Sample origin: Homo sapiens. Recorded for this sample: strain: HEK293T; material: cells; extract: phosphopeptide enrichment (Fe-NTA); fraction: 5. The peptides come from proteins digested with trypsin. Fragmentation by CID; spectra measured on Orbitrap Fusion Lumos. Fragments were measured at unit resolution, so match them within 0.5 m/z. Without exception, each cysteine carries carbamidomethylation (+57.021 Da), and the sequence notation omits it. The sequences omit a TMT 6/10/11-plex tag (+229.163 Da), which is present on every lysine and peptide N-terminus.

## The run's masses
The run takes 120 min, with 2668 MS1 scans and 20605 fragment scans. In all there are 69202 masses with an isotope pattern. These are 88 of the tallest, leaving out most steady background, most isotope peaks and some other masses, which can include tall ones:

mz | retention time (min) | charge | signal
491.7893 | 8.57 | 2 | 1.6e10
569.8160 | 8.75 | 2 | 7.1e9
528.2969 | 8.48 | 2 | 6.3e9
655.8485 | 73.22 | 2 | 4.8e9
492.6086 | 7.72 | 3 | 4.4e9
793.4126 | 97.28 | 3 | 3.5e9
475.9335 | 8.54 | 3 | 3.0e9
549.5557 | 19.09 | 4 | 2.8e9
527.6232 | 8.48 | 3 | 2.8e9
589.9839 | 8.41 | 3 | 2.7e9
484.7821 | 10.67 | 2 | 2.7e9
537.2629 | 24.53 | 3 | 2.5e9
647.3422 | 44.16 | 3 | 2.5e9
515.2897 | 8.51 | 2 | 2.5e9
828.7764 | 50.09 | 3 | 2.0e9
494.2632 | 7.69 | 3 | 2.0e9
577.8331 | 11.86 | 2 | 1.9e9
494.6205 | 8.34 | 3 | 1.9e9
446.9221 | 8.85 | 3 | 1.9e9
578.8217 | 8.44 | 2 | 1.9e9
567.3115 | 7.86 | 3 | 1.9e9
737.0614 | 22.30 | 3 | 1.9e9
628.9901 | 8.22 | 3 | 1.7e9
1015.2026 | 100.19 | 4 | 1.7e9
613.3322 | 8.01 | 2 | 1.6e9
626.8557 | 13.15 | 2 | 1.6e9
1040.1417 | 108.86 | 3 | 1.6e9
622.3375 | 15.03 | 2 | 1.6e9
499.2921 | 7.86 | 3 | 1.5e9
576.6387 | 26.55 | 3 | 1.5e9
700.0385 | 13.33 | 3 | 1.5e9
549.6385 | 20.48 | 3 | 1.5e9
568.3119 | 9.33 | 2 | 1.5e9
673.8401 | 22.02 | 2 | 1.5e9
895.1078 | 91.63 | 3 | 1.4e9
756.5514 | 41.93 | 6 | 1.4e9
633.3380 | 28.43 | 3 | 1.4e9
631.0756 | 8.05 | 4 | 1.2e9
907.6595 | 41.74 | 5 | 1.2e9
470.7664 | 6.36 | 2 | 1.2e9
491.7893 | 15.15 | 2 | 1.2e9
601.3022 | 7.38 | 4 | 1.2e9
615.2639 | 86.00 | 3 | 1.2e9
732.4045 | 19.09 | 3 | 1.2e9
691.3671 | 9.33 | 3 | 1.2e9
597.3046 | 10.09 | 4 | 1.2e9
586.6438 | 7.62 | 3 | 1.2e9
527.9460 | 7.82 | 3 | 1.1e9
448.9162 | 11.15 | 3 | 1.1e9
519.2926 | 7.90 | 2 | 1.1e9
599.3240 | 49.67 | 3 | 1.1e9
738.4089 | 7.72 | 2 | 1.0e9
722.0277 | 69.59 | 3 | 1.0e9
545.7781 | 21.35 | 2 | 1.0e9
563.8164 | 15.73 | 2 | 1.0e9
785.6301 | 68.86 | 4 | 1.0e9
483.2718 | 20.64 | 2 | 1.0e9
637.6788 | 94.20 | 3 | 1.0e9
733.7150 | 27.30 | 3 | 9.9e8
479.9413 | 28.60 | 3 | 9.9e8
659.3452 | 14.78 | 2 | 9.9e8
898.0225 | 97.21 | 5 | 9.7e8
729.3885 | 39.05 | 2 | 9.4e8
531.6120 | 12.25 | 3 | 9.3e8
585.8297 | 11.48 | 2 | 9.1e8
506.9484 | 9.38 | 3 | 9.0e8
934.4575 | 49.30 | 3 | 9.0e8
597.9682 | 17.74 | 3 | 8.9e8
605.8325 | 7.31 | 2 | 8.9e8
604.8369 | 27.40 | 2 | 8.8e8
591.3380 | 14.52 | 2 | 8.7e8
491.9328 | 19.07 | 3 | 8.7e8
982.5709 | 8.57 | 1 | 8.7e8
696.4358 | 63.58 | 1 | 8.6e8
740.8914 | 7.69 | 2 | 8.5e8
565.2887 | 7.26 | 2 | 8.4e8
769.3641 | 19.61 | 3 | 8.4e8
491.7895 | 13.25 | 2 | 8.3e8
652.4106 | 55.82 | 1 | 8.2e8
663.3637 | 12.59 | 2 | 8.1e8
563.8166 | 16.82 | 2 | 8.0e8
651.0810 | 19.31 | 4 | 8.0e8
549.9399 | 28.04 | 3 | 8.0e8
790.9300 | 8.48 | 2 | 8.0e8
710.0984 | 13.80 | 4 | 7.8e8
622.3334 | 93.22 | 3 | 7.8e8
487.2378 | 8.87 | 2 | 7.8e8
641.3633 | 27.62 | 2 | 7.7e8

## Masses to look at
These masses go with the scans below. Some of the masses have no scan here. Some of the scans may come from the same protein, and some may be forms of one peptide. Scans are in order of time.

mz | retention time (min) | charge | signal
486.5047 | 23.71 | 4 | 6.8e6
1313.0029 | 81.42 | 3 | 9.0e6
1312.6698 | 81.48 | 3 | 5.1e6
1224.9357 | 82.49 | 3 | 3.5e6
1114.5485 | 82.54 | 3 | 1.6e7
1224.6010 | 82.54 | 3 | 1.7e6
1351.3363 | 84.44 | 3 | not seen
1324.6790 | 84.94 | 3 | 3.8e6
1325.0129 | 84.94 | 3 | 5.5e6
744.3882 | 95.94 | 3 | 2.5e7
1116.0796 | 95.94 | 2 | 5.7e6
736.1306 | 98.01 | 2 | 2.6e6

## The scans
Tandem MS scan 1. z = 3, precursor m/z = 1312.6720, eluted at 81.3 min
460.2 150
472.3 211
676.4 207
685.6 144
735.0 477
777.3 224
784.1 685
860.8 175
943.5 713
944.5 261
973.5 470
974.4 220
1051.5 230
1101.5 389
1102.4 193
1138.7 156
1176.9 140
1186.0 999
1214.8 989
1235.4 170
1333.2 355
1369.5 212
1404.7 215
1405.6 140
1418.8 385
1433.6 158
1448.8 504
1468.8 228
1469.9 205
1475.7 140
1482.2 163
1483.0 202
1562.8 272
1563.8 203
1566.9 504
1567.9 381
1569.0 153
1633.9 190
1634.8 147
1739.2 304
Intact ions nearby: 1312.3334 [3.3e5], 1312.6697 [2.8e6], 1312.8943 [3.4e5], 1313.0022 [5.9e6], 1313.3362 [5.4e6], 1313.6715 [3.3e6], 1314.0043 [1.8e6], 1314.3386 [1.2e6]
Marked peaks: 460.2 (y(4)+) | 676.4 (y(6)+) | 777.3 (y(7)+) | 973.5 (y(9)+) | 1101.5 (y(10)+) | 1404.7 (y(13)+) | 1475.7 (y(14)+) | 1562.8 (y(15)+) | 1633.9 (y(16)+) | 1051.5 (y(20)++) | 1186.0 (y(23)++) | 1235.4 (y(24)++) | 1138.7 (b(6)+) | 1566.9 (b(10)+) | 784.1 (b(10)++) | 1482.2 (b(24)++) | 1739.2 (b(29)++) | 472.3 (b(5)-H3PO4++) | 685.6 (b(9)-H3PO4++) | 1468.8 (b(10)-H3PO4+) | 1369.5 (b(23)-H3PO4++) | 1433.6 (b(24)-H3PO4++) | 974.4 (y(9)+ 13C) | 1102.4 (y(10)+ 13C) | 1405.6 (y(13)+ 13C) | 1469.9 (b(10)-H3PO4+ 13C) | 1563.8 (y(15)+ 13C) | 1567.9 (b(10)+ 13C) | 1634.8 (y(16)+ 13C)
Top hit: S(+79.97)SVKTPETVVPTAPELQASASTDQPVTSEPTSR
Probability: 40%
Other possibilities: SSVKT(+79.97)PETVVPTAPELQASASTDQPVTSEPTSR (prob. 25%); SS(+79.97)VKTPETVVPTAPELQASASTDQPVTSEPTSR (prob. 15%); SSVKTPET(+79.97)VVPTAPELQASASTDQPVTSEPTSR (prob. 10%)
Localization is not certain.

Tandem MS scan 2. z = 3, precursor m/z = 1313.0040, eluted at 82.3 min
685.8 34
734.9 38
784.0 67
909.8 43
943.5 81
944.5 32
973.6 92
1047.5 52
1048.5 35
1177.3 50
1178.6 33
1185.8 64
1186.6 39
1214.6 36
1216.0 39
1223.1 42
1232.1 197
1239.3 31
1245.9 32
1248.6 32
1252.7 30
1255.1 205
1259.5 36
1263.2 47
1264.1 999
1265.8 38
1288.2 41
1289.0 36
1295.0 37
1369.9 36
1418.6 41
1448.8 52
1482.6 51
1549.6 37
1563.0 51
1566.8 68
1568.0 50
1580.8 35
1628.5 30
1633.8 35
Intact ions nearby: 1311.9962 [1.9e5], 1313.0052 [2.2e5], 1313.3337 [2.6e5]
Marked peaks: 973.6 (y(9)+) | 1563.0 (y(15)+) | 1633.8 (y(16)+) | 1185.8 (y(23)++) | 1566.8 (b(10)+) | 1418.6 (b(23)++) | 943.5 (b(5)-H3PO4+) | 685.8 (b(9)-H3PO4++) | 944.5 (b(5)-H3PO4+ 13C) | 1568.0 (b(10)+ 13C)
Top hit: SSVKT(+79.97)PETVVPTAPELQASASTDQPVTSEPTSR picked at isotope +1
Probability: 40%
Other possibilities: S(+79.97)SVKTPETVVPTAPELQASASTDQPVTSEPTSR picked at isotope +1 (prob. 20%); SS(+79.97)VKTPETVVPTAPELQASASTDQPVTSEPTSR picked at isotope +1 (prob. 15%); SSVKTPET(+79.97)VVPTAPELQASASTDQPVTSEPTSR picked at isotope +1 (prob. 5%)
Localization is not certain.

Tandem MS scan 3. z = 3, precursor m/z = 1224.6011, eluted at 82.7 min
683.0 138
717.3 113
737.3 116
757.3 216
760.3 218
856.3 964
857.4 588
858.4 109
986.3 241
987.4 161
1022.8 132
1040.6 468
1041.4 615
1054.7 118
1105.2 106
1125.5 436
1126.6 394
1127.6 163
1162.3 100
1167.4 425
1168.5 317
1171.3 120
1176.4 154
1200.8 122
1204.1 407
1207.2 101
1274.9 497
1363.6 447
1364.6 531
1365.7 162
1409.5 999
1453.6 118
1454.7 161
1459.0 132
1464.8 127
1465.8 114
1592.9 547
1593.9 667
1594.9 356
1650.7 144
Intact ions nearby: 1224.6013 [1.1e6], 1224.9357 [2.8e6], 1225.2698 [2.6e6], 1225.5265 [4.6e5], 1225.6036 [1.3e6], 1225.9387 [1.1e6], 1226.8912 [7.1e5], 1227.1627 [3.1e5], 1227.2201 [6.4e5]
Marked peaks: 760.3 (y(7)+) | 986.3 (y(9)+) | 1167.4 (y(10)+) | 1363.6 (y(12)+) | 1040.6 (y(19)++) | 757.3 (b(5)+) | 856.3 (b(6)+) | 1125.5 (b(9)+) | 1464.8 (b(12)+) | 1592.9 (b(13)+) | 1204.1 (b(21)++) | 1176.4 (y(22)-H3PO4++) | 1459.0 (y(28)-H3PO4++) | 857.4 (b(6)+ 13C) | 987.4 (y(9)+ 13C) | 1126.6 (b(9)+ 13C) | 1168.5 (y(10)+ 13C) | 1465.8 (b(12)+ 13C) | 1593.9 (b(13)+ 13C)
Top hit: TPETVVPTAPELQPSTSTDQPVT(+79.97)PEPTSQATR
Probability: 80%

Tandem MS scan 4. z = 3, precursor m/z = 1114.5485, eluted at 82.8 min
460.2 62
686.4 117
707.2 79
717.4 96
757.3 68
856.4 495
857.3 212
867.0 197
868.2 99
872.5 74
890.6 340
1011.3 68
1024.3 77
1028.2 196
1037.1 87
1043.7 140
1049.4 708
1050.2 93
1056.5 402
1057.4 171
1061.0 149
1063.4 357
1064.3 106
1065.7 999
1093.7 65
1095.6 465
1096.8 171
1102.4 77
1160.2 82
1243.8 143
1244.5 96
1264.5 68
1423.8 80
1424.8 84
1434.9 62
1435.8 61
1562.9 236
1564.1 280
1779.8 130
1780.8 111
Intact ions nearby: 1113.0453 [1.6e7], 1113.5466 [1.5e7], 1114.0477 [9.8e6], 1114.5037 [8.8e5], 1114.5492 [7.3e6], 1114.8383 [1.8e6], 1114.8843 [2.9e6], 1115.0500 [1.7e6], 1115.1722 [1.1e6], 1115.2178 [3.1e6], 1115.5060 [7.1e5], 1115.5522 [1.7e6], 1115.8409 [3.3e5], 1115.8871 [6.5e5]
Marked peaks: 460.2 (y(4)+) | 686.4 (y(6)+) | 1063.4 (y(9)+) | 1779.8 (y(16)+) | 890.6 (y(16)++) | 1011.3 (y(18)++) | 1243.8 (y(23)++) | 757.3 (b(5)+) | 856.4 (b(6)+) | 1024.3 (b(8)+) | 1095.6 (b(9)+) | 1434.9 (b(12)+) | 1562.9 (b(13)+) | 868.2 (y(8)-H3PO4+) | 1093.7 (y(10)-H3PO4+) | 1244.5 (y(24)-H3PO4++) | 857.3 (b(6)+ 13C) | 1064.3 (y(9)+ 13C) | 1096.8 (b(9)+ 13C) | 1435.8 (b(12)+ 13C) | 1564.1 (b(13)+ 13C) | 1780.8 (y(16)+ 13C)
Top hit: TPETVVPAAPELQPSTSTDQPVT(+79.97)PEPTSR
Probability: 85%

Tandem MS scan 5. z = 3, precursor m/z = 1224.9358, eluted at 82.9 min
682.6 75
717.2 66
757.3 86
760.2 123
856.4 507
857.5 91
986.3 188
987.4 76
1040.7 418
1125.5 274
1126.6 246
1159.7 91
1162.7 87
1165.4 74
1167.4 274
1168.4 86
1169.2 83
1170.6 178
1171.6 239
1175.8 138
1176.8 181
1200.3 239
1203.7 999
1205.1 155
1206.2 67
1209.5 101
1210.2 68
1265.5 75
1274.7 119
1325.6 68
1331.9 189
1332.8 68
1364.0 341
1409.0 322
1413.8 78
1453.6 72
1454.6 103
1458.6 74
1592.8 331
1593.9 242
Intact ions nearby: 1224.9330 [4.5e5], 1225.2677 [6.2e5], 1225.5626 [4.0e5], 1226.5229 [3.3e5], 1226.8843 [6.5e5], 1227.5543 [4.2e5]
Marked peaks: 760.2 (y(7)+) | 986.3 (y(9)+) | 1167.4 (y(10)+) | 1040.7 (y(19)++) | 1409.0 (y(26)++) | 757.3 (b(5)+) | 856.4 (b(6)+) | 1125.5 (b(9)+) | 1592.8 (b(13)+) | 1203.7 (b(21)++) | 1176.8 (y(22)-H3PO4++) | 857.5 (b(6)+ 13C) | 987.4 (y(9)+ 13C) | 1126.6 (b(9)+ 13C) | 1168.4 (y(10)+ 13C) | 1593.9 (b(13)+ 13C)
Top hit: TPETVVPTAPELQPSTSTDQPVT(+79.97)PEPTSQATR picked at isotope +1
Probability: 75%

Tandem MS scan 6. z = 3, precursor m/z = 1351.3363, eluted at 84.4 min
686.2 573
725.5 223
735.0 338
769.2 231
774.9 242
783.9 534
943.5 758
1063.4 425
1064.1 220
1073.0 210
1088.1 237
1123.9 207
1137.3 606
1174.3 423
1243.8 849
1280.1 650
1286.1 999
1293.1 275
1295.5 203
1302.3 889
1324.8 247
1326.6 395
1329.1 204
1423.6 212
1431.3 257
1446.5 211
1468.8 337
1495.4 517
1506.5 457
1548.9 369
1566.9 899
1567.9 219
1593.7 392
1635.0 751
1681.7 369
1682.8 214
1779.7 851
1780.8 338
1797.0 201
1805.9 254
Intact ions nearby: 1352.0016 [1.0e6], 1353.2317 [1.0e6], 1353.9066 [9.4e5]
Marked peaks: 686.2 (y(6)+) | 1063.4 (y(9)+) | 1779.7 (y(16)+) | 1123.9 (y(20)++) | 1243.8 (y(23)++) | 1293.1 (y(24)++) | 1506.5 (y(28)++) | 1566.9 (b(10)+) | 1805.9 (b(13)+) | 1073.0 (b(16)++) | 1137.3 (b(17)++) | 1280.1 (b(20)++) | 1431.3 (b(23)++) | 1495.4 (b(24)++) | 1593.7 (b(26)++) | 1797.0 (b(29)++) | 769.2 (y(7)-H3PO4+) | 943.5 (b(5)-H3PO4+) | 1468.8 (b(10)-H3PO4+) | 735.0 (b(10)-H3PO4++) | 774.9 (b(10)-H2O++) | 1088.1 (b(17)-H3PO4++) | 1324.8 (b(22)-H3PO4++) | 1446.5 (b(24)-H3PO4++) | 1635.0 (b(27)-H3PO4++) | 783.9 (b(10)++ or b(11)-H3PO4++) | 1567.9 (b(10)+ 13C) | 1780.8 (y(16)+ 13C)
Top hit: SSVKT(+79.97)PETVVPAAPELQPSTSTDQPVT(+79.97)PEPTSR
Probability: 35%
Other possibilities: SS(+79.97)VKTPETVVPAAPELQPSTSTDQPVT(+79.97)PEPTSR (prob. 25%); S(+79.97)SVKTPETVVPAAPELQPSTSTDQPVT(+79.97)PEPTSR (prob. 15%); SSVKTPET(+79.97)VVPAAPELQPSTSTDQPVT(+79.97)PEPTSR (prob. 5%)
Localization is not certain.

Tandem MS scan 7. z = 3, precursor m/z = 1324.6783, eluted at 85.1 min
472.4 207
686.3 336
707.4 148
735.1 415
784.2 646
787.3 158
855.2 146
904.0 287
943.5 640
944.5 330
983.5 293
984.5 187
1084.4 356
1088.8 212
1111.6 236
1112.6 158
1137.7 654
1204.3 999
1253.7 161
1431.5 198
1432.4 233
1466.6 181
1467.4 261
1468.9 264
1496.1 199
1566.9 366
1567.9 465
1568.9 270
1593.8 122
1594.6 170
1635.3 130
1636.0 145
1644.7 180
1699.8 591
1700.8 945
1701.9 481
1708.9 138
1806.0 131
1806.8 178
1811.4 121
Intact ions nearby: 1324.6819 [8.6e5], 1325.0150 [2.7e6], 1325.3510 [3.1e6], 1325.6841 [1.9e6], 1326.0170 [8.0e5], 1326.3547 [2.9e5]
Marked peaks: 686.3 (y(6)+) | 787.3 (y(7)+) | 983.5 (y(9)+) | 1111.6 (y(10)+) | 1699.8 (y(16)+) | 1084.4 (y(20)++) | 1466.6 (y(28)++) | 1566.9 (b(10)+) | 784.2 (b(10)++) | 1806.0 (b(13)+) | 1431.5 (b(23)++) | 1593.8 (b(26)++) | 943.5 (b(5)-H3PO4+) | 472.4 (b(5)-H3PO4++) | 1468.9 (b(10)-H3PO4+) | 735.1 (b(10)-H3PO4++) | 1806.8 (b(31)-H3PO4++) | 1635.3 (b(27)-H2O++ or b(27)-NH3++) | 944.5 (b(5)-H3PO4+ 13C) | 984.5 (y(9)+ 13C) | 1112.6 (y(10)+ 13C)
Top hit: SSVKT(+79.97)PETVVPAAPELQPSTSTDQPVTPEPTSR
Probability: 40%
Other possibilities: SS(+79.97)VKTPETVVPAAPELQPSTSTDQPVTPEPTSR (prob. 25%); S(+79.97)SVKTPETVVPAAPELQPSTSTDQPVTPEPTSR (prob. 20%); SSVKTPET(+79.97)VVPAAPELQPSTSTDQPVTPEPTSR (prob. 5%)
Localization is not certain.

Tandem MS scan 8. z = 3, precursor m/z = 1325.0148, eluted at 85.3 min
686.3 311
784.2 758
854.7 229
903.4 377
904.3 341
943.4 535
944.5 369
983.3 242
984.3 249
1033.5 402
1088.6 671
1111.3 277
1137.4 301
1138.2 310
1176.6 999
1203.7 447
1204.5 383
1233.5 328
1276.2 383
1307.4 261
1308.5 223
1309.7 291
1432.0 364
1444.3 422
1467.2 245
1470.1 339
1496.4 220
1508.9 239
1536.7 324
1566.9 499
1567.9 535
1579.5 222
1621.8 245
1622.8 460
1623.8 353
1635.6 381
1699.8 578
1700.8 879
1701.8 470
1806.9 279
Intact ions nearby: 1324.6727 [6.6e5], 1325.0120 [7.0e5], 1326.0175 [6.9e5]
Marked peaks: 686.3 (y(6)+) | 983.3 (y(9)+) | 1699.8 (y(16)+) | 1203.7 (y(23)++) | 1566.9 (b(10)+) | 784.2 (b(10)++) | 1137.4 (b(17)++) | 1309.7 (y(12)-H2O+) | 854.7 (b(13)-H3PO4++) | 1088.6 (b(17)-H3PO4++) | 1806.9 (b(31)-H3PO4++) | 903.4 (b(14)-H3PO4++ or b(13)++) | 1111.3 (y(10)+ or y(21)-NH3++) | 1567.9 (b(10)+ 13C)
Top hit: SSVKT(+79.97)PETVVPAAPELQPSTSTDQPVTPEPTSR picked at isotope +1
Probability: 40%
Other possibilities: SSVKTPET(+79.97)VVPAAPELQPSTSTDQPVTPEPTSR picked at isotope +1 (prob. 20%); SS(+79.97)VKTPETVVPAAPELQPSTSTDQPVTPEPTSR picked at isotope +1 (prob. 20%); S(+79.97)SVKTPETVVPAAPELQPSTSTDQPVTPEPTSR picked at isotope +1 (prob. 5%)
Localization is not certain.

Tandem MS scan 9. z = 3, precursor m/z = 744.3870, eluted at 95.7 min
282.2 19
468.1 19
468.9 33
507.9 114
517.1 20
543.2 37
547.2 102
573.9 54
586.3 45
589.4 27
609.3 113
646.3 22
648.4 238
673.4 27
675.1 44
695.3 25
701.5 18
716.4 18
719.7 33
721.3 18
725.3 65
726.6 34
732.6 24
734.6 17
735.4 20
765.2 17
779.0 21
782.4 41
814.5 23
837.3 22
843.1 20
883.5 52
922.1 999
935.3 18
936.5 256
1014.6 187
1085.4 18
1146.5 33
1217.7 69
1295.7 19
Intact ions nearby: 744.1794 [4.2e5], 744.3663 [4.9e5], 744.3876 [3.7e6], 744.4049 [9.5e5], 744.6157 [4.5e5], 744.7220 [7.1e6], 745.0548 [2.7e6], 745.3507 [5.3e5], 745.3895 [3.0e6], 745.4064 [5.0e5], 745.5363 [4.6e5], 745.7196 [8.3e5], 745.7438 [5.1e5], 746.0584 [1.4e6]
Marked peaks: 547.2 (y(5)+) | 675.1 (y(6)+) | 1014.6 (y(9)+) | 507.9 (y(9)++) | 1085.4 (y(10)+) | 543.2 (y(10)++) | 1295.7 (y(12)+) | 648.4 (y(12)++) | 837.3 (b(5)+) | 1146.5 (b(8)+) | 1217.7 (b(9)+) | 779.0 (b(12)++) | 673.4 (b(11)-H3PO4++) | 609.3 (b(9)++ or b(10)-H3PO4++) | 936.5 (b(6)+ or b(16)-H3PO4++)
Top hit: TPES(+79.97)IVPIAPELQPSTSR
Probability: 80%
Other possibilities: T(+79.97)PESIVPIAPELQPSTSR (prob. 10%)
Localization is not certain.

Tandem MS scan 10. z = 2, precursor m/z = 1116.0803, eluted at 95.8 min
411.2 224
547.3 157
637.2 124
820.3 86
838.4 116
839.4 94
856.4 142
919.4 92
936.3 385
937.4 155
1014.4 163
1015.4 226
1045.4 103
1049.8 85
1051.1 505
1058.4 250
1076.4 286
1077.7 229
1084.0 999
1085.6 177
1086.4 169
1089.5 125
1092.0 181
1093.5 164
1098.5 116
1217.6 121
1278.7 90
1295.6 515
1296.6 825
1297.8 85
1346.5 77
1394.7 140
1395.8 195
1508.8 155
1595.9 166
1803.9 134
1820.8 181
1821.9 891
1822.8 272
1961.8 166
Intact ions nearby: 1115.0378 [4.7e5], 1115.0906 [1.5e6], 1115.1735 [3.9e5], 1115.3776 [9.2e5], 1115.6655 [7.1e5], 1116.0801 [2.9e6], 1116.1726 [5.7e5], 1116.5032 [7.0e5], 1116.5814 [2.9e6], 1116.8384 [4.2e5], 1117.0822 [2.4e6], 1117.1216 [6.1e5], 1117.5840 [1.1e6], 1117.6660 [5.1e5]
Marked peaks: 547.3 (y(5)+) | 1014.4 (y(9)+) | 1085.6 (y(10)+) | 1295.6 (y(12)+) | 1394.7 (y(13)+) | 1820.8 (y(17)+) | 411.2 (b(1)+) | 637.2 (b(3)+) | 936.3 (b(6)+) | 1217.6 (b(9)+) | 1278.7 (y(12)-NH3+) | 1803.9 (y(17)-NH3+) | 820.3 (b(5)-NH3+) | 838.4 (b(6)-H3PO4+) | 1015.4 (b(7)-H2O+) | 1296.6 (b(10)-H2O+) | 937.4 (b(6)+ 13C)
Top hit: T(+79.97)PESIVPIAPELQPSTSR
Probability: 90%

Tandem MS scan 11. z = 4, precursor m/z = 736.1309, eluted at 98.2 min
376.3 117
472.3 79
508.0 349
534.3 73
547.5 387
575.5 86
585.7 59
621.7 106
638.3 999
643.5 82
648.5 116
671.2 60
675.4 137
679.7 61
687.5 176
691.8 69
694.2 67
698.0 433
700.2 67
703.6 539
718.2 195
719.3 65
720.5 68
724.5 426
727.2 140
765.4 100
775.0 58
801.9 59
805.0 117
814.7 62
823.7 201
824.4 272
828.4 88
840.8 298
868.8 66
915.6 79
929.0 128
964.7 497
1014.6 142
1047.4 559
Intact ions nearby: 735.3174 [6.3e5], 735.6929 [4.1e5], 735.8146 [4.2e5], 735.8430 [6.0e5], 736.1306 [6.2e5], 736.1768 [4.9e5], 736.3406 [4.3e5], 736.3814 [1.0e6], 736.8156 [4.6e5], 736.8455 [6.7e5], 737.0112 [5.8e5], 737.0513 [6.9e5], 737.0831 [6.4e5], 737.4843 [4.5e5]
Marked peaks: 547.5 (y(5)+) | 675.4 (y(6)+) | 1014.6 (y(9)+) | 508.0 (y(9)++) | 648.5 (y(12)++) | 698.0 (y(13)++) | 718.2 (b(8)++) | 824.4 (b(10)++) | 929.0 (b(12)++) | 964.7 (b(13)++) | 472.3 (b(5)-H3PO4++) | 585.7 (b(7)-H3PO4++) | 775.0 (b(10)-H3PO4++) | 823.7 (b(11)-H3PO4++) | 915.6 (b(13)-H3PO4++) | 376.3 (a(2)+)
Top hit: SSVKT(+79.97)PES(+79.97)IVPIAPELQPSTSR
Probability: 40%
Other possibilities: SS(+79.97)VKTPES(+79.97)IVPIAPELQPSTSR (prob. 20%); SS(+79.97)VKT(+79.97)PESIVPIAPELQPSTSR (prob. 10%); S(+79.97)SVKTPES(+79.97)IVPIAPELQPSTSR (prob. 10%)
Localization is not certain.

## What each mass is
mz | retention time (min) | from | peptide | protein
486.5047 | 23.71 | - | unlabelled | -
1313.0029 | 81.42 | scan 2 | SSVKT(+79.97)PETVVPTAPELQASASTDQPVTSEPTSR picked at isotope +1 (site uncertain) | MDC1
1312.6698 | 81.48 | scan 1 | S(+79.97)SVKTPETVVPTAPELQASASTDQPVTSEPTSR (site uncertain) | MDC1
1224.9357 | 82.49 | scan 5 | TPETVVPTAPELQPSTSTDQPVT(+79.97)PEPTSQATR picked at isotope +1 (uncertain) | MDC1, if the peptide is right
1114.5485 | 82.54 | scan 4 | TPETVVPAAPELQPSTSTDQPVT(+79.97)PEPTSR | MDC1
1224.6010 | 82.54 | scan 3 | TPETVVPTAPELQPSTSTDQPVT(+79.97)PEPTSQATR (uncertain) | MDC1, if the peptide is right
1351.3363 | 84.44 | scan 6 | SSVKT(+79.97)PETVVPAAPELQPSTSTDQPVT(+79.97)PEPTSR (site uncertain) | MDC1
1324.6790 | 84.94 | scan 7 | SSVKT(+79.97)PETVVPAAPELQPSTSTDQPVTPEPTSR (site uncertain) | MDC1
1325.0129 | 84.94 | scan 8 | SSVKT(+79.97)PETVVPAAPELQPSTSTDQPVTPEPTSR picked at isotope +1 (site uncertain) | MDC1
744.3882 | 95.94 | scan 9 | TPES(+79.97)IVPIAPELQPSTSR (site uncertain) | MDC1
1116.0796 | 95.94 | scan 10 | T(+79.97)PESIVPIAPELQPSTSR | MDC1
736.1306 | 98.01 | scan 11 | SSVKT(+79.97)PES(+79.97)IVPIAPELQPSTSR (only a guess) | MDC1, if the peptide is right

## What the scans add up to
- Scans 1, 2, 4, 6, 7, 8, 9 and 10: 4 peptides of Mediator of DNA damage checkpoint protein 1 (MDC1, Q14676). These scans cover residues 1481-1513, 1522-1554 and 1567-1584 of its 2089 residues. Scans 3, 5 and 11 may belong here too.